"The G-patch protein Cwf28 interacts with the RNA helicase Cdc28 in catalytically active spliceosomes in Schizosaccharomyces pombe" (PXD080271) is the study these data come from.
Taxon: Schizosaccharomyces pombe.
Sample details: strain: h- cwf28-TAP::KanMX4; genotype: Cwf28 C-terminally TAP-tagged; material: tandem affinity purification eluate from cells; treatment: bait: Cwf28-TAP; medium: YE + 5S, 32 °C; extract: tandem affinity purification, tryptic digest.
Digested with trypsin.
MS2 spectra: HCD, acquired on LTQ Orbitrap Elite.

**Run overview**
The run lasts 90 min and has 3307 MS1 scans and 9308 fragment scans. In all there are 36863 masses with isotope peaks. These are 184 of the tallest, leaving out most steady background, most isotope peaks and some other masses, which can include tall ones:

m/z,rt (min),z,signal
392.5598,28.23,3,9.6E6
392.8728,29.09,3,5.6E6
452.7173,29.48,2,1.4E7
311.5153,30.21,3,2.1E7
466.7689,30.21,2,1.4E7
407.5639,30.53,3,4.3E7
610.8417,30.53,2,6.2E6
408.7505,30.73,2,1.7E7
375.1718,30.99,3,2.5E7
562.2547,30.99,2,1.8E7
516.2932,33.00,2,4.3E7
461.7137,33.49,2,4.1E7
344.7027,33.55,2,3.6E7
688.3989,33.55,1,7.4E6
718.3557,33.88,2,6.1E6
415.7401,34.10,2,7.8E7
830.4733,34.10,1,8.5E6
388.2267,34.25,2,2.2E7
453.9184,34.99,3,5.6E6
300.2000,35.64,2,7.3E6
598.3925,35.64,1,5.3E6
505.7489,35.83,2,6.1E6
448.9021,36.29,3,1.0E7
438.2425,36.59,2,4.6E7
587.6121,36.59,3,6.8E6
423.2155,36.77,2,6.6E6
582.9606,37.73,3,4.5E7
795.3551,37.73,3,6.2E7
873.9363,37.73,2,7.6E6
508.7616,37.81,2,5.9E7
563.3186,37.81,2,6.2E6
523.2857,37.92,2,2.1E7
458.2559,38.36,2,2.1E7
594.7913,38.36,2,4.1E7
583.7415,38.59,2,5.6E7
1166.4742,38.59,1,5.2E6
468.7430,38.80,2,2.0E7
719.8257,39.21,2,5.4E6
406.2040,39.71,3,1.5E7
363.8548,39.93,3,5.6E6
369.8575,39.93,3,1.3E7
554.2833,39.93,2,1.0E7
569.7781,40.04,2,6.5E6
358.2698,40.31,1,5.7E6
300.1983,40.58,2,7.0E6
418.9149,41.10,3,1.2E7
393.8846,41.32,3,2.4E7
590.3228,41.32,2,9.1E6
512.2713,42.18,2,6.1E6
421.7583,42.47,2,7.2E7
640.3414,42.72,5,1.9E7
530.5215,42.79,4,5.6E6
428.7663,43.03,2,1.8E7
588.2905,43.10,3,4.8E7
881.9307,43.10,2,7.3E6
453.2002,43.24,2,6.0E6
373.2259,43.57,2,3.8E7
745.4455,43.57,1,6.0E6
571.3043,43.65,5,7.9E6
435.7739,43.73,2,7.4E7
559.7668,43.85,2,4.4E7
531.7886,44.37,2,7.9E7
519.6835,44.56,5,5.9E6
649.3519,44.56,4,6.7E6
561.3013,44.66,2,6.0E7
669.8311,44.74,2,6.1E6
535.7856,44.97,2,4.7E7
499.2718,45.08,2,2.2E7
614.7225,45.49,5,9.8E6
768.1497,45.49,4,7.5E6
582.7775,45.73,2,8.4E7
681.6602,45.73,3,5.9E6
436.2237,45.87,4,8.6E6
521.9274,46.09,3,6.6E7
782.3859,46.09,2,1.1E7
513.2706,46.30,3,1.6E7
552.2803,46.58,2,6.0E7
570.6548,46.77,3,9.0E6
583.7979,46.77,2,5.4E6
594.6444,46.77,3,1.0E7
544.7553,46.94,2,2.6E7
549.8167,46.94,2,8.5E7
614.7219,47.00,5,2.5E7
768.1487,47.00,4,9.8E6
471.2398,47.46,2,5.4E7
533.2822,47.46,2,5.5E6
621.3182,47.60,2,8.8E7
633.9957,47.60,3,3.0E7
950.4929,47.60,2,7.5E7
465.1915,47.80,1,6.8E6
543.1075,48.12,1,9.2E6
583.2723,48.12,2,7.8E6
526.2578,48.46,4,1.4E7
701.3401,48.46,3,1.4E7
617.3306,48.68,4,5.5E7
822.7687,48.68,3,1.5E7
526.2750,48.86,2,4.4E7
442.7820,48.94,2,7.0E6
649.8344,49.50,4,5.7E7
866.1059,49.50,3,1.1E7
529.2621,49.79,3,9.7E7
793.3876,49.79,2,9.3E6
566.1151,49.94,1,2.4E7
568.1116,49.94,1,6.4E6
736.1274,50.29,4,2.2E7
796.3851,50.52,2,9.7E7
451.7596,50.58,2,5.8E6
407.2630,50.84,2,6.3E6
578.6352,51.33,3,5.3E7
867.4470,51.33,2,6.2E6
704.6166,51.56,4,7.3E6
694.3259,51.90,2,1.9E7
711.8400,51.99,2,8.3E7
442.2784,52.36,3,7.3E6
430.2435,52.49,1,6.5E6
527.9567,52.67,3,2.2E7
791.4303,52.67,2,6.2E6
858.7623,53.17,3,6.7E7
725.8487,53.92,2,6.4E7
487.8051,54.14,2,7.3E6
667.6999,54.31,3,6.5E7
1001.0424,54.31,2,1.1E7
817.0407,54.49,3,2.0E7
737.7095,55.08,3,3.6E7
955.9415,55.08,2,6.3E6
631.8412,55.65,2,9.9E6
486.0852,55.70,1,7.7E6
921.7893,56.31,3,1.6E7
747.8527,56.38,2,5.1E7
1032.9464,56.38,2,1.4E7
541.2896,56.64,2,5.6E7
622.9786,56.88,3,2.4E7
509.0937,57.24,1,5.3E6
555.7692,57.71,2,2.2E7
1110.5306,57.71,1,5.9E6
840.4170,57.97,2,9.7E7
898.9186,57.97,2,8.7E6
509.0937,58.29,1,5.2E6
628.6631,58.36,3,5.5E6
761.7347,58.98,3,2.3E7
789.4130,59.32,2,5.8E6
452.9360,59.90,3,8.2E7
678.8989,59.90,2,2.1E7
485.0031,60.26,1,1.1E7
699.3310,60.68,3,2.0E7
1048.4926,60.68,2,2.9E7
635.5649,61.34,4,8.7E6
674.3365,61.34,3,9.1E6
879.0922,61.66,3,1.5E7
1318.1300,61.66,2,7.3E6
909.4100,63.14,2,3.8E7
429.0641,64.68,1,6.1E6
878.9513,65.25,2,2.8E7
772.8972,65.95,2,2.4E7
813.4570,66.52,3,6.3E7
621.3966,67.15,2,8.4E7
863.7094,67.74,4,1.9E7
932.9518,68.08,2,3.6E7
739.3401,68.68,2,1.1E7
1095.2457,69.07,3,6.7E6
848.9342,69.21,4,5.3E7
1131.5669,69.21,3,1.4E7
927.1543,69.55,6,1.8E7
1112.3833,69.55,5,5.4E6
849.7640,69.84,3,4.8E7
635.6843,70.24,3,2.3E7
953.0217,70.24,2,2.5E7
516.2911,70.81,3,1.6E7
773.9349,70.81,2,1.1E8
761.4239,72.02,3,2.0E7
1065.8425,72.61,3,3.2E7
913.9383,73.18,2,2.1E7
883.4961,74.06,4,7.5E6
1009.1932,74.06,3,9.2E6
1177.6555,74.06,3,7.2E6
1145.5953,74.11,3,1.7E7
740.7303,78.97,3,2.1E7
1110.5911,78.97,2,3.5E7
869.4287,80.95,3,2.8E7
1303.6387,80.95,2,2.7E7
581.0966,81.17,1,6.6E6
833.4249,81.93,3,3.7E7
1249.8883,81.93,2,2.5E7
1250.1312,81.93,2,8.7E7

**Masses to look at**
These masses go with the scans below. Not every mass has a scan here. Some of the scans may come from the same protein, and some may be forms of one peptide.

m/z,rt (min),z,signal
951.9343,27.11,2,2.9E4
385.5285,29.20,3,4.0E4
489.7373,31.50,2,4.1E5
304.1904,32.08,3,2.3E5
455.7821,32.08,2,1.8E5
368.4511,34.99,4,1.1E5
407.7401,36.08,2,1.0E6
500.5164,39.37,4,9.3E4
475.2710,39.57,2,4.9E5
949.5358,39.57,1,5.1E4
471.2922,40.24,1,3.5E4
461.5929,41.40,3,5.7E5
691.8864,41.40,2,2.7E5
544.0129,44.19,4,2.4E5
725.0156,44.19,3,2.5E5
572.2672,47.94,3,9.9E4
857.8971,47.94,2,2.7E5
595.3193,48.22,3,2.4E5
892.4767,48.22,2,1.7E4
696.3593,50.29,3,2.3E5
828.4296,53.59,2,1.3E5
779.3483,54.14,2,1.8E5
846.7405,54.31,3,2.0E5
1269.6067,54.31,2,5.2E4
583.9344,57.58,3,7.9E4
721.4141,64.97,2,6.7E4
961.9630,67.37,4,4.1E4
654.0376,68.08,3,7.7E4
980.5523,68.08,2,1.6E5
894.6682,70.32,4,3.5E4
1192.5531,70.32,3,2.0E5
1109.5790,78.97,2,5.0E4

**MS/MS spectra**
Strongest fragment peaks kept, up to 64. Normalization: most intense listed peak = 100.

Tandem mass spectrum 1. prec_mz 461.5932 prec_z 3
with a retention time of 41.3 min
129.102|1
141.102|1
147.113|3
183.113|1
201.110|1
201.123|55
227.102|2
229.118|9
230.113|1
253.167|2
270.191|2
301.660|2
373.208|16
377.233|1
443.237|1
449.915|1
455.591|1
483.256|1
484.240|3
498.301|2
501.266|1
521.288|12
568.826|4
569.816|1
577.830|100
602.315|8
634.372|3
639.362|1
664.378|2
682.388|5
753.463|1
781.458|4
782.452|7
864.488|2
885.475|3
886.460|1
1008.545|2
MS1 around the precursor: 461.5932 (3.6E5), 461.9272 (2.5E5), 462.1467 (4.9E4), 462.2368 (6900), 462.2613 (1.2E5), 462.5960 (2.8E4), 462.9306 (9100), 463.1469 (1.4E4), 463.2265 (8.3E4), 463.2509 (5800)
Possible sequences:
1) DLIRPSVTQPEK (99%)
From: Pre-mRNA-splicing factor cdc5 (cdc5, P39964)
Peak assignments: 129.102 -> y(1)-H2O, 147.113 -> y(1), 201.123 -> a(2), 227.102 -> int(PE), 229.118 -> b(2), 230.113 -> int(TQ), 270.191 -> int(IR), 301.660 -> y(5)++, 373.208 -> y(3), 443.237 -> y(8)++, 455.591 -> precursor-H2O+++, 483.256 -> y(4)-H2O, 484.240 -> y(4)-NH3, 498.301 -> b(4), 501.266 -> y(4), 521.288 -> y(9)++, 568.826 -> y(10)-H2O++, 577.830 -> y(10)++, 602.315 -> y(5), 634.372 -> y(11)++, 664.378 -> b(6)-H2O, 682.388 -> b(6), 753.463 -> a(7), 781.458 -> b(7), 864.488 -> b(8)-H2O, 885.475 -> y(8)

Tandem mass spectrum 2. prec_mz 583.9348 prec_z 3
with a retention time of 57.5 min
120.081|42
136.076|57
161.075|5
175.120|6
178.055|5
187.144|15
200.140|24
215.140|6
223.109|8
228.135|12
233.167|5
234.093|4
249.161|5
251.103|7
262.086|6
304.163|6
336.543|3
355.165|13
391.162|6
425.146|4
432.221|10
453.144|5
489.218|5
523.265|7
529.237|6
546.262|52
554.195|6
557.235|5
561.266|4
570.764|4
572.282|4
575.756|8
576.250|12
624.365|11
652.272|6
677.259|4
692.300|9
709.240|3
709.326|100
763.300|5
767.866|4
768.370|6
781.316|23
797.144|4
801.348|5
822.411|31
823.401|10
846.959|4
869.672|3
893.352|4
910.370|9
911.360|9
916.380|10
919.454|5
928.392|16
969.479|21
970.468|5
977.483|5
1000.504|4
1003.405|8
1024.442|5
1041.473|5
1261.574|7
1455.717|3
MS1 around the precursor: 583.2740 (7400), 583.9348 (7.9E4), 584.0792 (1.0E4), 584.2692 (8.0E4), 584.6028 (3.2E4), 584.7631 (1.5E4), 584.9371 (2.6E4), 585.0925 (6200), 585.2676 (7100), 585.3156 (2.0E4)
Possible sequences:
1) NLTC[Carbamidomethyl]YEFLYNQER (99%)
From: Pre-mRNA-splicing factor cdc5 (cdc5, P39964)
Peak assignments: 120.081 -> Imm-F, 136.076 -> Imm-Y, 175.120 -> y(1), 187.144 -> int(LT-CO), 200.140 -> a(2), 215.140 -> int(LT), 228.135 -> b(2), 234.093 -> int(TC[Carbamidomethyl]-CO), 262.086 -> int(TC[Carbamidomethyl]), 304.163 -> y(2), 355.165 -> y(5)++, 425.146 -> int(TC[Carbamidomethyl]Y), 432.221 -> y(3), 453.144 -> int(C[Carbamidomethyl]YE), 489.218 -> b(4), 529.237 -> y(4)-NH3, 546.262 -> y(4), 554.195 -> int(TC[Carbamidomethyl]YE), 652.272 -> b(5), 692.300 -> y(5)-NH3, 709.326 -> y(5), 763.300 -> b(6)-H2O, 781.316 -> b(6), 822.411 -> y(6), 910.370 -> b(7)-H2O, 911.360 -> b(7)-NH3, 928.392 -> b(7), 969.479 -> y(7), 1024.442 -> b(8)-NH3, 1041.473 -> b(8), 1261.574 -> y(9)

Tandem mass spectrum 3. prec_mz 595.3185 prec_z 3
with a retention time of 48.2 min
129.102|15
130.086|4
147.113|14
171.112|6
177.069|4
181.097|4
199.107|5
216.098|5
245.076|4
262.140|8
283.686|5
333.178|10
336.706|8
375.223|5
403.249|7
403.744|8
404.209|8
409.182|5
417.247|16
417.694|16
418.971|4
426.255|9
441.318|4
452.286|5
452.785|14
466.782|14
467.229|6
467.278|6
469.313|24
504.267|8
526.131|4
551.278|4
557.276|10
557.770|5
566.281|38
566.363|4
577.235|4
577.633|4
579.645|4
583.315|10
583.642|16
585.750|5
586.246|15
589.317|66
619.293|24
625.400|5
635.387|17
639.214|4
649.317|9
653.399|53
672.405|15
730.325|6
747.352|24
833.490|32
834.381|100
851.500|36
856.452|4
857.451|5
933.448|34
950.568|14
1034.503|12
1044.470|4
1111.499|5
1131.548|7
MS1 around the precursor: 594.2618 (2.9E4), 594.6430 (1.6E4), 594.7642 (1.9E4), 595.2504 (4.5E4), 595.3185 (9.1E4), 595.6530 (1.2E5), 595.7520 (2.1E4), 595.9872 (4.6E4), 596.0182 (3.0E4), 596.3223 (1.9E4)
Possible sequences:
1) KLNLPSPTVSQDELDK (99%)
From: Pre-mRNA-splicing factor cdc5 (cdc5, P39964)
Peak assignments: 129.102 -> y(1)-H2O, 130.086 -> y(1)-NH3, 147.113 -> y(1), 171.112 -> int(PT-CO), 181.097 -> int(PT-H2O), 199.107 -> int(PT), 216.098 -> int(SQ), 245.076 -> int(DE), 262.140 -> y(2), 283.686 -> b(5)++, 375.223 -> y(3), 409.182 -> y(7)-NH3++, 417.247 -> b(8)-H2O++, 417.694 -> y(7)++, 426.255 -> b(8)++, 441.318 -> a(4), 452.286 -> b(4)-NH3, 466.782 -> b(9)-H2O++, 467.229 -> y(8)++, 467.278 -> b(9)-NH3++, 469.313 -> b(4), 504.267 -> y(4), 557.276 -> y(10)-H2O++, 557.770 -> y(10)-NH3++, 566.281 -> y(10)++, 566.363 -> b(5), 589.317 -> precursor-H2O+++, 619.293 -> y(5), 625.400 -> a(6), 635.387 -> b(6)-H2O, 649.317 -> y(12)-H2O++, 653.399 -> b(6), 730.325 -> y(6)-NH3, 747.352 -> y(6), 833.490 -> b(8)-H2O, 834.381 -> y(7), 851.500 -> b(8), 933.448 -> y(8), 950.568 -> b(9), 1034.503 -> y(9), 1131.548 -> y(10)

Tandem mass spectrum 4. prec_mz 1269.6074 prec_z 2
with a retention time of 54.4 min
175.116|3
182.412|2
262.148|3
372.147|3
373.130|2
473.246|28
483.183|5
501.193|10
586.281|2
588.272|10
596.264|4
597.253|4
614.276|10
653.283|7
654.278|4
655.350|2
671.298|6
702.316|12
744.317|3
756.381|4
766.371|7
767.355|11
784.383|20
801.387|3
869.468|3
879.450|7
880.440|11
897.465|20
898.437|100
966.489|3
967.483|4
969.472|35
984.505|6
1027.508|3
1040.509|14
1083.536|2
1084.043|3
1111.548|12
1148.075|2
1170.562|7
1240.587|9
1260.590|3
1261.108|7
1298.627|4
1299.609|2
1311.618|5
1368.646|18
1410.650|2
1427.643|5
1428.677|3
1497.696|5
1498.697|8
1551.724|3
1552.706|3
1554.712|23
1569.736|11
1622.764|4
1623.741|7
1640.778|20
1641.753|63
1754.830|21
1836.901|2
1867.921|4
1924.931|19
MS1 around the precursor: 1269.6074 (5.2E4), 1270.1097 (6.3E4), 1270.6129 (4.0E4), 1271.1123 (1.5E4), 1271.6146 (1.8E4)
Possible sequences:
1) ENEQLGLISGEGAEAAAPVNDPNSR (99%)
From: Pre-mRNA-splicing factor cdc5 (cdc5, P39964)
Peak assignments: 262.148 -> y(2), 373.130 -> b(3), 473.246 -> y(4), 483.183 -> b(4)-H2O, 501.193 -> b(4), 586.281 -> a(5), 588.272 -> y(5), 596.264 -> b(5)-H2O, 597.253 -> b(5)-NH3, 614.276 -> b(5), 653.283 -> b(6)-H2O, 654.278 -> b(6)-NH3, 671.298 -> b(6), 702.316 -> y(6), 766.371 -> b(7)-H2O, 767.355 -> b(7)-NH3, 784.383 -> b(7), 801.387 -> y(7), 869.468 -> a(8), 879.450 -> b(8)-H2O, 880.440 -> b(8)-NH3, 897.465 -> b(8), 898.437 -> y(8), 966.489 -> b(9)-H2O, 969.472 -> y(9), 984.505 -> b(9), 1040.509 -> y(10), 1083.536 -> y(22)++, 1084.043 -> y(22)++ isotope, 1111.548 -> y(11), 1170.562 -> b(11), 1240.587 -> y(12), 1260.590 -> precursor-H2O++, 1298.627 -> b(13), 1311.618 -> y(13), 1368.646 -> y(14), 1497.696 -> y(15), 1498.697 -> b(15), 1551.724 -> b(16)-H2O, 1552.706 -> b(16)-NH3, 1554.712 -> y(16), 1569.736 -> b(16), 1622.764 -> b(17)-H2O, 1623.741 -> b(17)-NH3, 1640.778 -> b(17), 1641.753 -> y(17), 1754.830 -> y(18), 1836.901 -> b(19), 1867.921 -> y(19), 1924.931 -> y(20)

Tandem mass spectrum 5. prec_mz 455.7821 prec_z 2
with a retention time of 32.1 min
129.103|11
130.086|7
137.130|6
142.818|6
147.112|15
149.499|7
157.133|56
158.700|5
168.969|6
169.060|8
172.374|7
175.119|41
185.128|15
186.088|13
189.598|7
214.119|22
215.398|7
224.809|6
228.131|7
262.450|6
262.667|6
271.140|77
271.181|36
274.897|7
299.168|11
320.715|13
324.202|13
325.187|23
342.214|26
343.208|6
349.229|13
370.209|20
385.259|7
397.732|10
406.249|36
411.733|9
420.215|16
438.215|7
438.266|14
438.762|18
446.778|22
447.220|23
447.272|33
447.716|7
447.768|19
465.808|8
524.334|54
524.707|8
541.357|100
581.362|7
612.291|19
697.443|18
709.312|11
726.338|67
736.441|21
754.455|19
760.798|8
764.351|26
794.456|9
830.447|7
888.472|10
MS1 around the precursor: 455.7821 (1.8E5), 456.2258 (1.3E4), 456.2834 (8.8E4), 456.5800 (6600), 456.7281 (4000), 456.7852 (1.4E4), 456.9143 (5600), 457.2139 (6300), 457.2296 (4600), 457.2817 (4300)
Possible sequences:
1) VNGVPIRR (98%)
From: Large ribosomal subunit protein eL6 (rpl6, P79071)
Peak assignments: 175.119 -> y(1), 214.119 -> b(2), 262.667 -> y(4)-NH3++, 271.140 -> b(3), 271.181 -> y(4)++, 320.715 -> y(5)++, 342.214 -> a(4), 349.229 -> y(6)++, 370.209 -> b(4), 397.732 -> y(7)-NH3++, 406.249 -> y(7)++, 446.778 -> precursor-H2O++, 447.272 -> precursor-NH3++, 524.334 -> y(4)-NH3, 541.357 -> y(4), 697.443 -> y(6), 736.441 -> b(7), 794.456 -> y(7)-NH3

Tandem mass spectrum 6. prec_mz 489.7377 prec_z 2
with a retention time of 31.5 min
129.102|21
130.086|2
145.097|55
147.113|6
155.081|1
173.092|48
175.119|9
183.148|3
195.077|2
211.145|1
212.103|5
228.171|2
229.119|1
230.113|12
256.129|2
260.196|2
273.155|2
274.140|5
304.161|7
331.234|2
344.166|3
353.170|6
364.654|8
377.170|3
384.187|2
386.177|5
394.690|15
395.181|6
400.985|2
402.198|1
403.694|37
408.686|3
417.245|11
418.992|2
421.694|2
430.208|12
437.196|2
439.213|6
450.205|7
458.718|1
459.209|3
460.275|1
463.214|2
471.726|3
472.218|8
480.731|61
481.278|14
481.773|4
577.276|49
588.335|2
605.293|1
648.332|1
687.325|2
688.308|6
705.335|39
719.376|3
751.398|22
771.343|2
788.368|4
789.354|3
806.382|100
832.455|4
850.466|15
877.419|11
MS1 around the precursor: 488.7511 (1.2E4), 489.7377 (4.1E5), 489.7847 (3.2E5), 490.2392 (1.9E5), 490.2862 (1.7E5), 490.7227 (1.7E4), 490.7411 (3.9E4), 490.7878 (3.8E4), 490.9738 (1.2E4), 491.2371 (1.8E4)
Possible sequences:
1) TATQC[Carbamidomethyl]LER (99%)
From: Pre-mRNA-splicing factor cdc5 (cdc5, P39964)
Peak assignments: 145.097 -> a(2), 155.081 -> b(2)-H2O, 173.092 -> b(2), 175.119 -> y(1), 212.103 -> int(TQ-H2O), 230.113 -> int(TQ), 256.129 -> b(3)-H2O, 274.140 -> b(3), 304.161 -> y(2), 344.166 -> y(5)-H2O++, 353.170 -> y(5)++, 384.187 -> b(4)-H2O, 394.690 -> y(6)-H2O++, 395.181 -> y(6)-NH3++, 402.198 -> b(4), 403.694 -> y(6)++, 417.245 -> y(3), 430.208 -> y(7)-H2O++, 439.213 -> y(7)++, 480.731 -> precursor-H2O++, 577.276 -> y(4), 687.325 -> y(5)-H2O, 688.308 -> y(5)-NH3, 705.335 -> y(5), 788.368 -> y(6)-H2O, 789.354 -> y(6)-NH3, 806.382 -> y(6), 877.419 -> y(7)
Probably mixed in: KVYQEALK [z=2] - 147.113 -> y(1), 228.171 -> b(2), 260.196 -> y(2), 331.234 -> y(3), 460.275 -> y(4), 588.335 -> y(5), 648.332 -> b(5), 719.376 -> b(6), 751.398 -> y(6), 832.455 -> b(7), 850.466 -> y(7)

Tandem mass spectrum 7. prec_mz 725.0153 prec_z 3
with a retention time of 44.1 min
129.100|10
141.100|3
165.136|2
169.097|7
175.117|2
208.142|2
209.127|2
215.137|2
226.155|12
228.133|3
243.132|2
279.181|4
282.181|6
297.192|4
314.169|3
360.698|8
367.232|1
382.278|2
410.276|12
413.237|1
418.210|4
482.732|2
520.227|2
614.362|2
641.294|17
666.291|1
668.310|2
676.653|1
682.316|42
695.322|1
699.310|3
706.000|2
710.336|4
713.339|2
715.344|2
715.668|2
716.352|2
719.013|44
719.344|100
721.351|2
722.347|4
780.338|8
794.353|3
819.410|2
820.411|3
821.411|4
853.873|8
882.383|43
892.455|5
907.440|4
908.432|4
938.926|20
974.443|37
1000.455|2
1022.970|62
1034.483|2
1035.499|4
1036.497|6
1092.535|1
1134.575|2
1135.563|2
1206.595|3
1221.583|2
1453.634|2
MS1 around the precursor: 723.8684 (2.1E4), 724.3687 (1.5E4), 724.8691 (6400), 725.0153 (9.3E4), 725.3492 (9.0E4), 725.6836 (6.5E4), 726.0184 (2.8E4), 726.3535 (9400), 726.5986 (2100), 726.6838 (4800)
Possible sequences:
1) KPAIGFYDTSEEDRQNFR (99%)
From: Pre-mRNA-splicing factor cdc5 (cdc5, P39964)
Peak assignments: 169.097 -> int(PA), 175.117 -> y(1), 208.142 -> b(2)-H2O, 209.127 -> b(2)-NH3, 226.155 -> b(2), 279.181 -> b(3)-H2O, 282.181 -> int(PAI), 297.192 -> b(3), 360.698 -> y(5)++, 382.278 -> a(4), 410.276 -> b(4), 418.210 -> y(6)++, 482.732 -> y(7)++, 614.362 -> b(6), 641.294 -> y(10)++, 682.316 -> y(17)+++, 719.013 -> precursor-H2O+++, 719.344 -> precursor-NH3+++, 780.338 -> y(12)++, 853.873 -> y(13)++, 882.383 -> y(14)++, 892.455 -> b(8), 938.926 -> y(15)++, 974.443 -> y(16)++, 1022.970 -> y(17)++, 1453.634 -> b(13)

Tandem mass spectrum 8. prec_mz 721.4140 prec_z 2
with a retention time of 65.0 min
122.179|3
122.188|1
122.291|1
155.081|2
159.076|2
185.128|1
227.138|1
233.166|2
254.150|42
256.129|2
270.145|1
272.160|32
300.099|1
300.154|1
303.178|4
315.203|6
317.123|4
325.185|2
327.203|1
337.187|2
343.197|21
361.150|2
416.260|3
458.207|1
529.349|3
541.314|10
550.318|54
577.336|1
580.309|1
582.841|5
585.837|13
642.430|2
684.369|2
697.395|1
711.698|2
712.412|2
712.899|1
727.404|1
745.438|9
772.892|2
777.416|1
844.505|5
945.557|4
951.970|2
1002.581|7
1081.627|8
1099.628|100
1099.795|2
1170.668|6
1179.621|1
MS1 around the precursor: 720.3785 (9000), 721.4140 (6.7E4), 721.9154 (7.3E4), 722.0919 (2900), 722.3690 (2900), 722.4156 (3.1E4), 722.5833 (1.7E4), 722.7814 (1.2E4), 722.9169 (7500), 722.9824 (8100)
Possible sequences:
1) ASLAPGTVCILLAGR (99%)
From: Large ribosomal subunit protein eL6 (rpl6, P79071)
Peak assignments: 155.081 -> int(PG), 159.076 -> b(2), 185.128 -> int(LA), 254.150 -> b(3)-H2O, 256.129 -> int(PGT), 272.160 -> b(3), 303.178 -> y(3), 315.203 -> a(4), 325.185 -> b(4)-H2O, 343.197 -> b(4), 416.260 -> y(4), 458.207 -> int(PGTVC), 529.349 -> y(5), 541.314 -> y(11)-H2O++, 550.318 -> y(11)++, 580.309 -> b(7)-H2O, 585.837 -> y(12)++, 642.430 -> y(6), 697.395 -> b(8), 712.412 -> precursor-H2O++, 712.899 -> precursor-NH3++, 745.438 -> y(7), 844.505 -> y(8), 945.557 -> y(9), 1002.581 -> y(10), 1081.627 -> y(11)-H2O, 1099.628 -> y(11), 1170.668 -> y(12)

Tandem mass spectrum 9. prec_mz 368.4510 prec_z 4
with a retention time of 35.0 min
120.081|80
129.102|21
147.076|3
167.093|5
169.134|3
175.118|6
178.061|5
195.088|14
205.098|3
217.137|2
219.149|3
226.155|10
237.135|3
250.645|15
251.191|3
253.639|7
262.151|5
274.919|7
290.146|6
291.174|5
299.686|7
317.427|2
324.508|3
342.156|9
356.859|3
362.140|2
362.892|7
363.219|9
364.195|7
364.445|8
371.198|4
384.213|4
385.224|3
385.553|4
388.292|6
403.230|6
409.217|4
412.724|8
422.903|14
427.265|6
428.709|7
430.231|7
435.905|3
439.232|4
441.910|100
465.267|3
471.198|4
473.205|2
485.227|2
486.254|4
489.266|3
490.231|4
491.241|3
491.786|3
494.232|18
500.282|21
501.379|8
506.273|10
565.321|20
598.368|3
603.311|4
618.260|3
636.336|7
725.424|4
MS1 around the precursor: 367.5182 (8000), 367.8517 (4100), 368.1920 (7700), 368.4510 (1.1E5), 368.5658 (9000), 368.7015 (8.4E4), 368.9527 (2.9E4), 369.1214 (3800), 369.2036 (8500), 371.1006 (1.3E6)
Possible sequences:
1) FGHFEKPKPIDR (99%)
From: Pre-mRNA-splicing factor cdc5 (cdc5, P39964)
Peak assignments: 120.081 -> Imm-F, 167.093 -> int(GH-CO), 175.118 -> y(1), 195.088 -> int(GH), 205.098 -> b(2), 226.155 -> int(KP), 250.645 -> y(4)++, 290.146 -> y(2), 317.427 -> y(10)++++, 324.508 -> b(8)+++, 342.156 -> b(3), 356.859 -> b(9)+++, 363.219 -> y(6)++, 364.195 -> precursor-NH3++++, 364.445 -> precursor-NH3++++ isotope, 385.224 -> y(3)-H2O, 403.230 -> y(3), 422.903 -> y(10)+++, 427.265 -> y(7)++, 441.910 -> y(11)+++, 471.198 -> int(GHFE), 486.254 -> b(8)++, 491.786 -> y(8)++, 500.282 -> y(4), 565.321 -> y(9)++, 618.260 -> b(5), 725.424 -> y(6)

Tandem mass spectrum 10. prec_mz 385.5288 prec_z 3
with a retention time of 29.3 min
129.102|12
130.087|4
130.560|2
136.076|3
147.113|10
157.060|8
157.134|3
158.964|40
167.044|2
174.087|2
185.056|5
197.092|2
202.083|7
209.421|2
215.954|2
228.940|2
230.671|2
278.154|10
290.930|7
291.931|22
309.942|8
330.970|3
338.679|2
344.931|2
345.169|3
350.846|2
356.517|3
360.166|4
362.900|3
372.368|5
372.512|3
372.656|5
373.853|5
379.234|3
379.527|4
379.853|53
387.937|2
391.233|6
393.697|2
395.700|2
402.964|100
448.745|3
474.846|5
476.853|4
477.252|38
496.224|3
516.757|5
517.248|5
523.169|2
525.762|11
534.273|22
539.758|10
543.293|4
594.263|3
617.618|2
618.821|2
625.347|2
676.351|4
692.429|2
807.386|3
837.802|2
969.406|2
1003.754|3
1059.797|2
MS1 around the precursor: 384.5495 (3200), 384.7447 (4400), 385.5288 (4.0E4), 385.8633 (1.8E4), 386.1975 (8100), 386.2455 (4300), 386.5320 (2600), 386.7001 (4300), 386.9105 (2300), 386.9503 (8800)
Possible sequences:
1) SNGDRPHLMK (99%)
From: Large ribosomal subunit protein eL6 (rpl6, P79071)
Peak assignments: 129.102 -> y(1)-H2O, 130.087 -> y(1)-NH3, 147.113 -> y(1), 174.087 -> a(2), 185.056 -> b(2)-NH3, 202.083 -> b(2), 278.154 -> y(2), 356.517 -> y(9)+++, 379.527 -> precursor-H2O+++, 379.853 -> precursor-NH3+++, 391.233 -> y(3), 448.745 -> y(7)++, 477.252 -> y(8)++, 496.224 -> b(9)-NH3++, 525.762 -> y(9)-NH3++, 534.273 -> y(9)++, 625.347 -> y(5)

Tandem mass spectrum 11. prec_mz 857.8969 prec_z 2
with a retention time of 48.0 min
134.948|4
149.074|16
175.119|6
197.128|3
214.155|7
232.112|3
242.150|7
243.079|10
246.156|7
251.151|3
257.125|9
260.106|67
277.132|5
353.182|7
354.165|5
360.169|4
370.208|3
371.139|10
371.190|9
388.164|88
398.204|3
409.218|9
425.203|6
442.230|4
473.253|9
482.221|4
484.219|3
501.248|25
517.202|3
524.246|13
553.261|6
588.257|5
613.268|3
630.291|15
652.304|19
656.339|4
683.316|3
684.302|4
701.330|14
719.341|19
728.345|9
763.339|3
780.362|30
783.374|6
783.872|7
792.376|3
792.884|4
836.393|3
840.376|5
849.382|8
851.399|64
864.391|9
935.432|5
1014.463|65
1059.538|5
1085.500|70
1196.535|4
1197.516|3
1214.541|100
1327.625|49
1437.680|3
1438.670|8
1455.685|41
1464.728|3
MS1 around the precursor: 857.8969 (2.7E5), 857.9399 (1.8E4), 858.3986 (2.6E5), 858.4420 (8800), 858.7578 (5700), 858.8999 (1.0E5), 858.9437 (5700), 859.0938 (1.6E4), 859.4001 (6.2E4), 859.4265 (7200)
Possible sequences:
1) MQQIEAYAQQDYAR (99%)
From: Pre-mRNA-splicing factor cdc5 (cdc5, P39964)
Peak assignments: 175.119 -> y(1), 214.155 -> int(QI-CO), 232.112 -> a(2), 242.150 -> int(QI), 243.079 -> b(2)-NH3, 246.156 -> y(2), 257.125 -> int(QQ), 260.106 -> b(2), 353.182 -> int(QIE-H2O), 360.169 -> a(3), 370.208 -> int(QQI), 371.139 -> b(3)-NH3, 371.190 -> int(QIE), 388.164 -> b(3), 409.218 -> y(3), 442.230 -> int(QIEA), 473.253 -> a(4), 484.219 -> b(4)-NH3, 501.248 -> b(4), 524.246 -> y(4), 613.268 -> b(5)-NH3, 630.291 -> b(5), 652.304 -> y(5), 683.316 -> b(6)-H2O, 684.302 -> b(6)-NH3, 701.330 -> b(6), 719.341 -> y(12)-H2O++, 728.345 -> y(12)++, 763.339 -> y(6)-NH3, 780.362 -> y(6), 783.374 -> y(13)-H2O++, 783.872 -> y(13)-H2O++ isotope, 792.376 -> y(13)++, 792.884 -> y(13)++ isotope, 836.393 -> a(7), 849.382 -> precursor-NH3++, 851.399 -> y(7), 864.391 -> b(7), 935.432 -> b(8), 1014.463 -> y(8), 1085.500 -> y(9), 1196.535 -> y(10)-H2O, 1197.516 -> y(10)-NH3, 1214.541 -> y(10), 1327.625 -> y(11), 1437.680 -> y(12)-H2O, 1438.670 -> y(12)-NH3, 1455.685 -> y(12)

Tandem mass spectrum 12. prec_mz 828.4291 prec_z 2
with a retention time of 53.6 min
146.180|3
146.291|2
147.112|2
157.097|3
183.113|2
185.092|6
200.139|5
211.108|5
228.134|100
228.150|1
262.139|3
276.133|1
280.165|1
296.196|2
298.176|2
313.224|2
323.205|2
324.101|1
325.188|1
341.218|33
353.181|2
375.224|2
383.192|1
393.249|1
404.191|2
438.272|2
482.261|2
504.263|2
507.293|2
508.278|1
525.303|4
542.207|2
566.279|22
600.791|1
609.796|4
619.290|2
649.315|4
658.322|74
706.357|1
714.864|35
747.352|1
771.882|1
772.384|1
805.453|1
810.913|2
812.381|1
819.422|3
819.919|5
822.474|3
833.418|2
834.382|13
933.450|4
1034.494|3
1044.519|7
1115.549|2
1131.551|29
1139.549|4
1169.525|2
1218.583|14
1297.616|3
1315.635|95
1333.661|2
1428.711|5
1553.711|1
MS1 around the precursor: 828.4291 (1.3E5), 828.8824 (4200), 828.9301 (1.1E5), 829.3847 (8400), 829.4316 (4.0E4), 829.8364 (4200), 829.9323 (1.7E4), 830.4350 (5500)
Compared with scan 3, the neutral mass is about 128.09 Da lighter. The peaks in common include scan 3's y(4), y(5), y(6), y(7), y(8), y(9), y(10) and y(10)++. Shifted by that mass: that scan's b(4) to 341.218 (b(3) here), b(5) to 438.272 (b(4) here), b(6) to 525.303 (b(5) here), b(9) to 822.474 (b(8) here).
Possible sequences:
1) LNLPSPTVSQDELDK (99%)
From: Pre-mRNA-splicing factor cdc5 (cdc5, P39964)
Peak assignments: 147.112 -> y(1), 157.097 -> int(PS-CO), 185.092 -> int(PS), 200.139 -> a(2), 211.108 -> b(2)-NH3, 228.134 -> b(2), 262.139 -> y(2), 280.165 -> int(LPS-H2O), 298.176 -> int(LPS), 313.224 -> a(3), 323.205 -> b(3)-H2O, 325.188 -> int(NLP), 341.218 -> b(3), 375.224 -> y(3), 383.192 -> int(PSPT), 438.272 -> b(4), 482.261 -> int(PSPTV), 504.263 -> y(4), 507.293 -> b(5)-H2O, 508.278 -> b(5)-NH3, 525.303 -> b(5), 566.279 -> y(10)++, 600.791 -> y(11)-H2O++, 609.796 -> y(11)++, 619.290 -> y(5), 649.315 -> y(12)-H2O++, 658.322 -> y(12)++, 706.357 -> y(13)-NH3++, 714.864 -> y(13)++, 747.352 -> y(6), 771.882 -> y(14)++, 772.384 -> y(14)++ isotope, 819.422 -> precursor-H2O++, 819.919 -> precursor-NH3++, 822.474 -> b(8), 834.382 -> y(7), 933.450 -> y(8), 1034.494 -> y(9), 1131.551 -> y(10), 1218.583 -> y(11), 1297.616 -> y(12)-H2O, 1315.635 -> y(12), 1428.711 -> y(13)

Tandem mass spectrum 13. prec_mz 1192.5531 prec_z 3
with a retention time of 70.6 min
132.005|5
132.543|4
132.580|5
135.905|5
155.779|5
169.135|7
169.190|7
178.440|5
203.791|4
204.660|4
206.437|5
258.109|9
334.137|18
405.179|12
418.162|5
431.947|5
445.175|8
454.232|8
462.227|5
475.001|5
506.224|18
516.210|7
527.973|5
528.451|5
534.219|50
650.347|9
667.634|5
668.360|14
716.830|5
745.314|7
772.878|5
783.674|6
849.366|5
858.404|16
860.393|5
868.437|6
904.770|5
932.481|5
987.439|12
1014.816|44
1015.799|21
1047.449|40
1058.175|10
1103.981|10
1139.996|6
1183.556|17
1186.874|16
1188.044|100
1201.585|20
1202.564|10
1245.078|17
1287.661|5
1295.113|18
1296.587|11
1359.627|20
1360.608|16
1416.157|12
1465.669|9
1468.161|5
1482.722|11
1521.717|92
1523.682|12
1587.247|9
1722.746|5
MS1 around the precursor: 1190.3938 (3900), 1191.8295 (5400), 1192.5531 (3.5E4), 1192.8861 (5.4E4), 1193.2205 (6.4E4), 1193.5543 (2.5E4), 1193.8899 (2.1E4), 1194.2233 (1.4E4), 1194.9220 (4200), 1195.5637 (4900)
Possible sequences:
1) FGEAEPNLETLPALPDAIDMDEDEKEMLSEAR (90%)
From: Pre-mRNA-splicing factor cdc5 (cdc5, P39964)
Peak assignments: 258.109 -> int(GEA), 334.137 -> b(3), 405.179 -> b(4), 454.232 -> int(EPNL), 462.227 -> y(4), 506.224 -> a(5), 516.210 -> b(5)-H2O, 534.219 -> b(5), 668.360 -> int(PNLETL), 745.314 -> b(7), 849.366 -> y(14)++, 858.404 -> b(8), 987.439 -> b(9), 1047.449 -> y(18)++, 1103.981 -> y(19)++, 1183.556 -> b(11)-H2O, 1186.874 -> precursor-NH3+++, 1188.044 -> y(21)++, 1201.585 -> b(11), 1295.113 -> y(23)++, 1359.627 -> y(24)++, 1416.157 -> y(25)++, 1482.722 -> b(14), 1521.717 -> y(27)++

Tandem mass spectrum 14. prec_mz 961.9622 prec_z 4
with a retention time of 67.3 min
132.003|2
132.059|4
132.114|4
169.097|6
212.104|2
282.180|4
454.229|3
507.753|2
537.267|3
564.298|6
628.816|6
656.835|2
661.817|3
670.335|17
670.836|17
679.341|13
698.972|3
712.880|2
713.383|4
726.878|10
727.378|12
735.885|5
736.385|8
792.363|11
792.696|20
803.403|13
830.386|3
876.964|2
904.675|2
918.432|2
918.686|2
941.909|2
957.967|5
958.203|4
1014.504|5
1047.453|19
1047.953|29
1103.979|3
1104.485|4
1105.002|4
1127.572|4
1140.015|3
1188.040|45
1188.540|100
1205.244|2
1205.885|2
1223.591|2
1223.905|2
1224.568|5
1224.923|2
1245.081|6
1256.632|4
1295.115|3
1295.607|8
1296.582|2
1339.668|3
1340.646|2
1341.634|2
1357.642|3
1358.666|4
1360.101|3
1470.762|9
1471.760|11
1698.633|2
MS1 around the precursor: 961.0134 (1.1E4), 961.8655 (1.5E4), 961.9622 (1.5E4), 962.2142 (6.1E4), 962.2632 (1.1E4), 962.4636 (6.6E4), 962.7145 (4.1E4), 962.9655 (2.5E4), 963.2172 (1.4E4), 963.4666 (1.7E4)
Against scan 13, this peptide measures about 269.18 Da heavier. Recurring here: that scan's y(18)++, y(19)++, y(21)++ and y(23)++. Moved by the same mass: that scan's b(5) to 803.403 (b(7) here), b(7) to 1014.504 (b(9) here), b(8) to 1127.572 (b(10) here), b(9) to 1256.632 (b(11) here), b(11) to 1470.762 (b(13) here).
Possible sequences:
1) LRFGEAEPNLETLPALPDAIDMDEDEKEMLSEAR (60%)
From: Pre-mRNA-splicing factor cdc5 (cdc5, P39964), if the peptide is right
Peak assignments: 169.097 -> int(PA), 212.104 -> int(PN), 282.180 -> int(LPA), 454.229 -> int(EPNL), 507.753 -> b(9)++, 564.298 -> b(10)++, 628.816 -> b(11)++, 670.335 -> b(12)-H2O++, 670.836 -> b(12)-NH3++, 679.341 -> b(12)++, 726.878 -> b(13)-H2O++, 727.378 -> b(13)-NH3++, 735.885 -> b(13)++, 736.385 -> b(13)++ isotope, 792.363 -> y(21)+++, 792.696 -> y(21)+++ isotope, 803.403 -> b(7), 1014.504 -> b(9), 1047.453 -> y(18)++, 1047.953 -> y(18)++ isotope, 1103.979 -> y(19)++, 1104.485 -> y(19)++ isotope, 1127.572 -> b(10), 1188.040 -> y(21)++, 1188.540 -> y(21)++ isotope, 1256.632 -> b(11), 1295.115 -> y(23)++, 1295.607 -> y(23)++ isotope, 1339.668 -> b(12)-H2O, 1340.646 -> b(12)-NH3, 1470.762 -> b(13), 1471.760 -> b(13) isotope

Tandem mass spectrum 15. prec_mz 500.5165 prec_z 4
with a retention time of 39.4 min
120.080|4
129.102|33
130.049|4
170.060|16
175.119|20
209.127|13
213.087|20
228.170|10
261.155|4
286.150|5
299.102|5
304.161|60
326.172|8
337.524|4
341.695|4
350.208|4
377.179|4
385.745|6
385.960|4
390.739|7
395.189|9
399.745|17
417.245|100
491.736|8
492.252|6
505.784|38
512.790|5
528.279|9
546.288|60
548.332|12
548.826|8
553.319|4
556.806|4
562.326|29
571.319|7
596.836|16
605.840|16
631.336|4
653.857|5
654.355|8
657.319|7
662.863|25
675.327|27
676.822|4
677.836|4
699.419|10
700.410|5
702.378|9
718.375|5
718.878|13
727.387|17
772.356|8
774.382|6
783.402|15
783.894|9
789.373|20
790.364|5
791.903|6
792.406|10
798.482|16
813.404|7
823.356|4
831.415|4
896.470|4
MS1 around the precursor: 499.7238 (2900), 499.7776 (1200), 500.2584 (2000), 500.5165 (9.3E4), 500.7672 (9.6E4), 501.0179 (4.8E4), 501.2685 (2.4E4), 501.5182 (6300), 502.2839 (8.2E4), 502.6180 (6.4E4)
Possible sequences:
1) VKGTANKVPDLSNEEIER (98%)
From: Pre-mRNA-splicing factor cdc5 (cdc5, P39964)
Peak assignments: 175.119 -> y(1), 209.127 -> y(3)++, 213.087 -> int(PD), 228.170 -> b(2), 286.150 -> y(2)-H2O, 304.161 -> y(2), 326.172 -> int(PDL), 337.524 -> b(10)+++, 341.695 -> b(7)-NH3++, 350.208 -> b(7)++, 390.739 -> b(8)-H2O++, 395.189 -> y(6)++, 399.745 -> b(8)++, 417.245 -> y(3), 505.784 -> b(10)++, 528.279 -> b(15)+++, 546.288 -> y(4), 562.326 -> b(11)++, 571.319 -> b(6), 596.836 -> b(12)-H2O++, 605.840 -> b(12)++, 653.857 -> b(13)-H2O++, 654.355 -> b(13)-NH3++, 657.319 -> y(5)-H2O, 662.863 -> b(13)++, 675.327 -> y(5), 699.419 -> b(7), 718.375 -> b(14)-H2O++, 718.878 -> b(14)-NH3++, 727.387 -> b(14)++, 789.373 -> y(6), 791.903 -> b(15)++, 792.406 -> b(15)++ isotope, 798.482 -> b(8)

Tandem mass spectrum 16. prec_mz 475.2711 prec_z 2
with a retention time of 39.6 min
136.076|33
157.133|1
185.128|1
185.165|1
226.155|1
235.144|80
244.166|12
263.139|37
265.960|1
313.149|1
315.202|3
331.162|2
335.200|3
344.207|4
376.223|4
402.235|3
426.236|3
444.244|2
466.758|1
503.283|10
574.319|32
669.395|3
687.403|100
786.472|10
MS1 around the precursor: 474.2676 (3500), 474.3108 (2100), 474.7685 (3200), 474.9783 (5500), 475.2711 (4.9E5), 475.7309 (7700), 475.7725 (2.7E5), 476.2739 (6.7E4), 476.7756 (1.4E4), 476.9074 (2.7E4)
Possible sequences:
1) YVIATSAPK (99%)
From: Large ribosomal subunit protein eL6 (rpl6, P79071)
Peak assignments: 136.076 -> Imm-Y, 157.133 -> int(IA-CO), 185.128 -> int(IA), 226.155 -> y(2)-H2O, 235.144 -> a(2), 244.166 -> y(2), 263.139 -> b(2), 315.202 -> y(3), 331.162 -> int(ATSA), 335.200 -> y(7)-H2O++, 344.207 -> y(7)++, 376.223 -> b(3), 402.235 -> y(4), 466.758 -> precursor-NH3++, 503.283 -> y(5), 574.319 -> y(6), 669.395 -> y(7)-H2O, 687.403 -> y(7), 786.472 -> y(8)

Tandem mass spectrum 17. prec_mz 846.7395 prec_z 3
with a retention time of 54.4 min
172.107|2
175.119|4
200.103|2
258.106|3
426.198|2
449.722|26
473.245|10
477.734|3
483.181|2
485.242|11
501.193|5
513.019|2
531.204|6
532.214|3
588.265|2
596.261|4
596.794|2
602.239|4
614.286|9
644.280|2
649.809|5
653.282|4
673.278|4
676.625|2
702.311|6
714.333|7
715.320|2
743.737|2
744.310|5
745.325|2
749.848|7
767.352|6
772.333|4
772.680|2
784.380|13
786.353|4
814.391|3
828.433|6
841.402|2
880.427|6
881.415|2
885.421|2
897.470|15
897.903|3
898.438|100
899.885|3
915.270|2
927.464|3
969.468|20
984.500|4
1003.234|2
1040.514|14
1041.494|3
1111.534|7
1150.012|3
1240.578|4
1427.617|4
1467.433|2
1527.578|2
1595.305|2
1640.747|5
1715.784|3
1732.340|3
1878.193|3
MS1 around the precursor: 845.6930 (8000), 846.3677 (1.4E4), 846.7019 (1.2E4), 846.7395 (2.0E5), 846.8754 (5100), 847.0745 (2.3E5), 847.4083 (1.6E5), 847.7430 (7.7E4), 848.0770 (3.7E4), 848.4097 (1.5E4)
Same neutral mass as scan 4, at another charge and at about the same time. Recurring here: that scan's y(4), y(5), y(6), y(8), y(9), y(10), y(11) and y(12).
Possible sequences:
1) ENEQLGLISGEGAEAAAPVNDPNSR (99%)
From: Pre-mRNA-splicing factor cdc5 (cdc5, P39964)
Peak assignments: 175.119 -> y(1), 258.106 -> int(EQ), 426.198 -> int(PVND), 449.722 -> y(8)++, 473.245 -> y(4), 483.181 -> b(4)-H2O, 485.242 -> y(9)++, 501.193 -> b(4), 588.265 -> y(5), 596.261 -> b(5)-H2O, 614.286 -> b(5), 653.282 -> b(6)-H2O, 702.311 -> y(6), 767.352 -> b(7)-NH3, 784.380 -> b(7), 880.427 -> b(8)-NH3, 881.415 -> y(8)-NH3, 897.470 -> b(8), 898.438 -> y(8), 969.468 -> y(9), 984.500 -> b(9), 1040.514 -> y(10), 1111.534 -> y(11), 1240.578 -> y(12), 1640.747 -> b(17)

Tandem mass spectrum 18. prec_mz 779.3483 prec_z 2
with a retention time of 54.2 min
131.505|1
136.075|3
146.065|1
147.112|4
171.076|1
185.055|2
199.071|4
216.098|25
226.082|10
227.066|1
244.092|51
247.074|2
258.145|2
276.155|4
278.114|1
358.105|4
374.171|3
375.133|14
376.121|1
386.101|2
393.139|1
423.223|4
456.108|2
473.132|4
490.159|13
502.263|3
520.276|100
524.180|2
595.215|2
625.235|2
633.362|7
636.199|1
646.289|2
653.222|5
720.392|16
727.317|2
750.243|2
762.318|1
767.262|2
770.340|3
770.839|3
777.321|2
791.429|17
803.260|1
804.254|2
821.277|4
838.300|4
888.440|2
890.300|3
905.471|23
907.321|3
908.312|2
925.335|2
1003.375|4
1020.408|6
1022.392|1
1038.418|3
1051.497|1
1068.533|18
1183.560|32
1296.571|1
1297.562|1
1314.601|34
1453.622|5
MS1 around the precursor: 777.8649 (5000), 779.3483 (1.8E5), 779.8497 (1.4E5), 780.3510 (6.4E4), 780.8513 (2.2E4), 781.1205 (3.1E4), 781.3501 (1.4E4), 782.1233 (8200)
Possible sequences:
1) NEMDYNASIPFEK (99%)
From: Pre-mRNA-splicing factor cdc5 (cdc5, P39964)
Peak assignments: 136.075 -> Imm-Y, 147.112 -> y(1), 216.098 -> a(2), 226.082 -> b(2)-H2O, 227.066 -> b(2)-NH3, 244.092 -> b(2), 247.074 -> int(MD), 258.145 -> y(2)-H2O, 276.155 -> y(2), 278.114 -> int(YN), 358.105 -> b(3)-NH3, 374.171 -> int(PFE), 375.133 -> b(3), 393.139 -> int(DYN), 423.223 -> y(3), 473.132 -> b(4)-NH3, 490.159 -> b(4), 502.263 -> y(4)-H2O, 520.276 -> y(4), 524.180 -> int(MDYN), 633.362 -> y(5), 636.199 -> b(5)-NH3, 653.222 -> b(5), 720.392 -> y(6), 750.243 -> b(6)-NH3, 767.262 -> b(6), 770.340 -> precursor-H2O++, 770.839 -> precursor-NH3++, 791.429 -> y(7), 821.277 -> b(7)-NH3, 838.300 -> b(7), 888.440 -> y(8)-NH3, 905.471 -> y(8), 907.321 -> b(8)-H2O, 908.312 -> b(8)-NH3, 925.335 -> b(8), 1020.408 -> b(9)-H2O, 1038.418 -> b(9), 1068.533 -> y(9), 1183.560 -> y(10), 1314.601 -> y(11)

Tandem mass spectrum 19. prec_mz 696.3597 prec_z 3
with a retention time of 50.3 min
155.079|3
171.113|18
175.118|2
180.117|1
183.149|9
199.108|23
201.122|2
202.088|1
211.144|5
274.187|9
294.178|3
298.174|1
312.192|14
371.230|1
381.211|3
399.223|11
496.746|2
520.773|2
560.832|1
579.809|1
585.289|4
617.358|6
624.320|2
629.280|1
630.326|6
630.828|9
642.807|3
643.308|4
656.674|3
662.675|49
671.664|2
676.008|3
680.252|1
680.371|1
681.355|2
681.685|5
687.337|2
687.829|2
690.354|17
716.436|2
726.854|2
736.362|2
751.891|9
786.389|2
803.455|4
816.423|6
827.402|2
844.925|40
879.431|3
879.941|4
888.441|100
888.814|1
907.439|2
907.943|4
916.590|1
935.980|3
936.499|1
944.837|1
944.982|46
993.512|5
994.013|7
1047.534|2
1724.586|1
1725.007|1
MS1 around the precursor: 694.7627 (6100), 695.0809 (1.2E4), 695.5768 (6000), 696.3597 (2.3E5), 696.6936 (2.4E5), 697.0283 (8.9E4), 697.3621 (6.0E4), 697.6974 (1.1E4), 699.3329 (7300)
Possible sequences:
1) TPISGELEGREDSVTIEVR (99%)
From: Pre-mRNA-splicing factor cdc5 (cdc5, P39964)
Peak assignments: 171.113 -> a(2), 175.118 -> y(1), 183.149 -> int(PI-CO), 199.108 -> b(2), 201.122 -> int(IS), 211.144 -> int(PI), 274.187 -> y(2), 294.178 -> b(3)-H2O, 298.174 -> int(PIS), 312.192 -> b(3), 371.230 -> a(4), 381.211 -> b(4)-H2O, 399.223 -> b(4), 520.773 -> b(10)++, 585.289 -> b(6), 617.358 -> y(5), 630.326 -> y(17)+++, 630.828 -> y(11)++, 642.807 -> b(12)++, 643.308 -> b(12)++ isotope, 662.675 -> y(18)+++, 680.371 -> b(7)-H2O, 690.354 -> precursor-H2O+++, 716.436 -> y(6), 726.854 -> b(14)-H2O++, 751.891 -> y(13)++, 786.389 -> b(15)++, 803.455 -> y(7), 816.423 -> y(14)++, 827.402 -> b(8), 844.925 -> y(15)++, 879.431 -> y(16)-H2O++, 879.941 -> y(16)-NH3++, 888.441 -> y(16)++, 907.439 -> b(17)++, 907.943 -> b(17)++ isotope, 935.980 -> y(17)-H2O++, 944.982 -> y(17)++, 993.512 -> y(18)++, 994.013 -> y(18)++ isotope, 1047.534 -> y(9)

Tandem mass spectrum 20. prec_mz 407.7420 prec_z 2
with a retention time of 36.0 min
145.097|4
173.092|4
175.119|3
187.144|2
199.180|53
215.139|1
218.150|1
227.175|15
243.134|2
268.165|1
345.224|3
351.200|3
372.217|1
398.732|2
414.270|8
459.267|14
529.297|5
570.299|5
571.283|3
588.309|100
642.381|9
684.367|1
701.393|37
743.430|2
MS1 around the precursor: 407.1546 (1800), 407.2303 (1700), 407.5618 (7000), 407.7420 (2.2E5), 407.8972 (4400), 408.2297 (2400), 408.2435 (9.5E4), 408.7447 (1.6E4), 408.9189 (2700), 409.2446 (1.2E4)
Possible sequences:
1) IIENGIR (99%)
From: Pre-mRNA-splicing factor cdc5 (cdc5, P39964)
Peak assignments: 175.119 -> y(1), 199.180 -> a(2), 215.139 -> int(IE-CO), 227.175 -> b(2), 243.134 -> int(IE), 345.224 -> y(3), 351.200 -> y(6)++, 398.732 -> precursor-H2O++, 459.267 -> y(4), 570.299 -> y(5)-H2O, 571.283 -> y(5)-NH3, 588.309 -> y(5), 684.367 -> y(6)-NH3, 701.393 -> y(6)

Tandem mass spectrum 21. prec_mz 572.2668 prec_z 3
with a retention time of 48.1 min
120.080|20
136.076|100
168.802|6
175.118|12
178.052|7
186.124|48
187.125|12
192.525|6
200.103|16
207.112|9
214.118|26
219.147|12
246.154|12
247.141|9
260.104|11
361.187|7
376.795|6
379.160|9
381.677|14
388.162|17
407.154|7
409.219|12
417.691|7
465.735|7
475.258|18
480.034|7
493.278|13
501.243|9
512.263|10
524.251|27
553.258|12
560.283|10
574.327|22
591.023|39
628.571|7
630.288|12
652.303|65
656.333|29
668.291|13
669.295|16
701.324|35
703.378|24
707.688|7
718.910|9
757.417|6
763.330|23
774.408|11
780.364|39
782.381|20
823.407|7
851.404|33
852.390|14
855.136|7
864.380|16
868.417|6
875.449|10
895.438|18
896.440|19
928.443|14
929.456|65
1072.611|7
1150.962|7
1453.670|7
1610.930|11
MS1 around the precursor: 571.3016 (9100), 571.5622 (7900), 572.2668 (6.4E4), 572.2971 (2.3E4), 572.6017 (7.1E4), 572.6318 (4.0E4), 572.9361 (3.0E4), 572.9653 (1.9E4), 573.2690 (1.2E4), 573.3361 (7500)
The same neutral mass as scan 11, in a different charge state and at about the same time. Shared peaks include scan 11's b(7), y(1), y(2), y(3), y(4), y(5), y(6) and y(7).
Possible sequences:
1) MQQIEAYAQQDYAR (99%)
From: Pre-mRNA-splicing factor cdc5 (cdc5, P39964)
Peak assignments: 136.076 -> Imm-Y, 175.118 -> y(1), 246.154 -> y(2), 260.104 -> b(2), 381.677 -> y(6)-H2O++, 388.162 -> b(3), 407.154 -> int(QDY), 409.219 -> y(3), 417.691 -> y(7)-NH3++, 501.243 -> b(4), 524.251 -> y(4), 630.288 -> b(5), 652.303 -> y(5), 701.324 -> b(6), 763.330 -> y(6)-NH3, 780.364 -> y(6), 851.404 -> y(7), 864.380 -> b(7)

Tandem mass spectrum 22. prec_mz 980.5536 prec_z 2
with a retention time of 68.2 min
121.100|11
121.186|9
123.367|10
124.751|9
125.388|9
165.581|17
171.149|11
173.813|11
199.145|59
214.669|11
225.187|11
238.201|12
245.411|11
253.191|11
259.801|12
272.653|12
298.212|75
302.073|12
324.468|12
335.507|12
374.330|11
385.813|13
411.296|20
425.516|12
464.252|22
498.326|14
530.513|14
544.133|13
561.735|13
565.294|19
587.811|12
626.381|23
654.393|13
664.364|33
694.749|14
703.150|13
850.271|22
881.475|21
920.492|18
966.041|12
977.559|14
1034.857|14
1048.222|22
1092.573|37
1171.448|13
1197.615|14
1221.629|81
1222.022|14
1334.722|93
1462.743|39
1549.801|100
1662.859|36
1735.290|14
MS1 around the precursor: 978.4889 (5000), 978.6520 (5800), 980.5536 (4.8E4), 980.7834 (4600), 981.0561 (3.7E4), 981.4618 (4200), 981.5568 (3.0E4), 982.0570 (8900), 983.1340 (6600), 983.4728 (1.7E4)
Possible sequences:
1) VVVLSQLEDTLVVTGPYK (99%)
From: Large ribosomal subunit protein eL6 (rpl6, P79071)
Peak assignments: 171.149 -> a(2), 199.145 -> b(2), 298.212 -> b(3), 411.296 -> b(4), 464.252 -> y(4), 498.326 -> b(5), 565.294 -> y(5), 626.381 -> b(6), 664.364 -> y(6), 881.475 -> y(16)++, 977.559 -> y(9), 1092.573 -> y(10), 1221.629 -> y(11), 1334.722 -> y(12), 1462.743 -> y(13), 1549.801 -> y(14), 1662.859 -> y(15)

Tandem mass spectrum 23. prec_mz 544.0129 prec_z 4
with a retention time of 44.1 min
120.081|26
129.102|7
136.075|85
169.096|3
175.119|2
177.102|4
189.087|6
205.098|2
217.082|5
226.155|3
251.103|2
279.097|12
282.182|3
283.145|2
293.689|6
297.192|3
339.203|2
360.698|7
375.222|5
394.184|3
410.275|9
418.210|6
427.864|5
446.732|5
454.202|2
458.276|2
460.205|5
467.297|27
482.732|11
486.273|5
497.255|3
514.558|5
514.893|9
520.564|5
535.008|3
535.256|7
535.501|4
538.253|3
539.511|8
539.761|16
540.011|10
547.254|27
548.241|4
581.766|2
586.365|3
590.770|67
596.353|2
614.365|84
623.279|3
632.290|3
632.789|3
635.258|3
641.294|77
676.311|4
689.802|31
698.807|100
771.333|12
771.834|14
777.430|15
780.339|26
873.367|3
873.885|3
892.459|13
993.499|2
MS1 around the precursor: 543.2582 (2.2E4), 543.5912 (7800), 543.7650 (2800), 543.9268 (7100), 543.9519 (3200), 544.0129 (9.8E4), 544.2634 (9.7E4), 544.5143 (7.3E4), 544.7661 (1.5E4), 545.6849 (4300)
The same neutral mass as scan 7, at another charge and at about the same time. The peaks in common include scan 7's b(6), b(8), y(1), y(5)++, y(6)++, y(7)++, y(10)++ and y(12)++.
Possible sequences:
1) KPAIGFYDTSEEDRQNFR (99%)
From: Pre-mRNA-splicing factor cdc5 (cdc5, P39964)
Peak assignments: 120.081 -> Imm-F, 136.075 -> Imm-Y, 169.096 -> int(PA), 175.119 -> y(1), 177.102 -> int(GF-CO), 189.087 -> int(TS), 205.098 -> int(GF), 217.082 -> int(DT), 226.155 -> b(2), 251.103 -> int(YD-CO), 279.097 -> int(YD), 282.182 -> int(PAI), 297.192 -> b(3), 339.203 -> int(PAIG), 360.698 -> y(5)++, 394.184 -> y(9)+++, 410.275 -> b(4), 418.210 -> y(6)++, 427.864 -> y(10)+++, 446.732 -> b(8)++, 467.297 -> b(5), 482.732 -> y(7)++, 486.273 -> int(PAIGF), 497.255 -> b(9)++, 520.564 -> y(12)+++, 538.253 -> y(8)-H2O++, 539.511 -> precursor-H2O++++, 539.761 -> precursor-NH3++++, 540.011 -> precursor-NH3++++ isotope, 547.254 -> y(8)++, 581.766 -> y(9)-H2O++, 590.770 -> y(9)++, 596.353 -> b(6)-H2O, 614.365 -> b(6), 632.290 -> y(10)-H2O++, 632.789 -> y(10)-H2O++ isotope, 641.294 -> y(10)++, 689.802 -> y(11)-H2O++, 698.807 -> y(11)++, 771.333 -> y(12)-H2O++, 771.834 -> y(12)-H2O++ isotope, 777.430 -> b(7), 780.339 -> y(12)++, 892.459 -> b(8), 993.499 -> b(9)

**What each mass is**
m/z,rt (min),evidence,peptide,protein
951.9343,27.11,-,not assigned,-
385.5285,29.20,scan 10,SNGDRPHLMK,rpl6
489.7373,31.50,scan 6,TATQC[Carbamidomethyl]LER,cdc5
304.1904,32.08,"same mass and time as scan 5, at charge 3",VNGVPIRR,rpl6
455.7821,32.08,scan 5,VNGVPIRR,rpl6
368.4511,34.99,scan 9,FGHFEKPKPIDR,cdc5
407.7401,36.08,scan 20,IIENGIR,cdc5
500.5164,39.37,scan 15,VKGTANKVPDLSNEEIER,cdc5
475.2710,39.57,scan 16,YVIATSAPK,rpl6
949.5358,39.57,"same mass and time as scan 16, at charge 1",YVIATSAPK,rpl6
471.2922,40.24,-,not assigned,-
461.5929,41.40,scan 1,DLIRPSVTQPEK,cdc5
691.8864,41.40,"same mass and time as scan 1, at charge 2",DLIRPSVTQPEK,cdc5
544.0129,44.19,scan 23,KPAIGFYDTSEEDRQNFR,cdc5
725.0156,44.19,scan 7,KPAIGFYDTSEEDRQNFR,cdc5
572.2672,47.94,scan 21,MQQIEAYAQQDYAR,cdc5
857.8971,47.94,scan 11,MQQIEAYAQQDYAR,cdc5
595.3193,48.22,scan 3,KLNLPSPTVSQDELDK,cdc5
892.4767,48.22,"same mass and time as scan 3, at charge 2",KLNLPSPTVSQDELDK,cdc5
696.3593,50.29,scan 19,TPISGELEGREDSVTIEVR,cdc5
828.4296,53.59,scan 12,LNLPSPTVSQDELDK,cdc5
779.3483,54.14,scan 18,NEMDYNASIPFEK,cdc5
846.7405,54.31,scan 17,ENEQLGLISGEGAEAAAPVNDPNSR,cdc5
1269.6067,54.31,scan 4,ENEQLGLISGEGAEAAAPVNDPNSR,cdc5
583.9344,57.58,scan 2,NLTC[Carbamidomethyl]YEFLYNQER,cdc5
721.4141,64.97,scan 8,ASLAPGTVCILLAGR,rpl6
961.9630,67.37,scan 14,LRFGEAEPNLETLPALPDAIDMDEDEKEMLSEAR (uncertain),"cdc5, if the peptide is right"
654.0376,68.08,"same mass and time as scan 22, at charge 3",VVVLSQLEDTLVVTGPYK,rpl6
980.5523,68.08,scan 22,VVVLSQLEDTLVVTGPYK,rpl6
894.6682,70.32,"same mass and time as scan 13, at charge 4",FGEAEPNLETLPALPDAIDMDEDEKEMLSEAR,cdc5
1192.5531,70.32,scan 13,FGEAEPNLETLPALPDAIDMDEDEKEMLSEAR,cdc5
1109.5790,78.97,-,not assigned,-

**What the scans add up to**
- Scans 1, 2, 3, 4, 6, 7, 9, 11, 12, 13, 15, 17, 18, 19, 20, 21 and 23: 14 peptides of Pre-mRNA-splicing factor cdc5 (cdc5, P39964). These scans cover residues 90-97, 109-133, 136-167, 217-247, 256-262, 273-284, 311-326, 368-386, 534-545, 582-599, 710-722 and 739-752 of its 757 residues. Scan 14 may belong here too.
- Scans 5, 8, 10, 16 and 22: 5 peptides of Large ribosomal subunit protein eL6 (rpl6, P79071). These scans cover residues 50-64, 70-95, 100-108 and 185-194 of its 195 residues.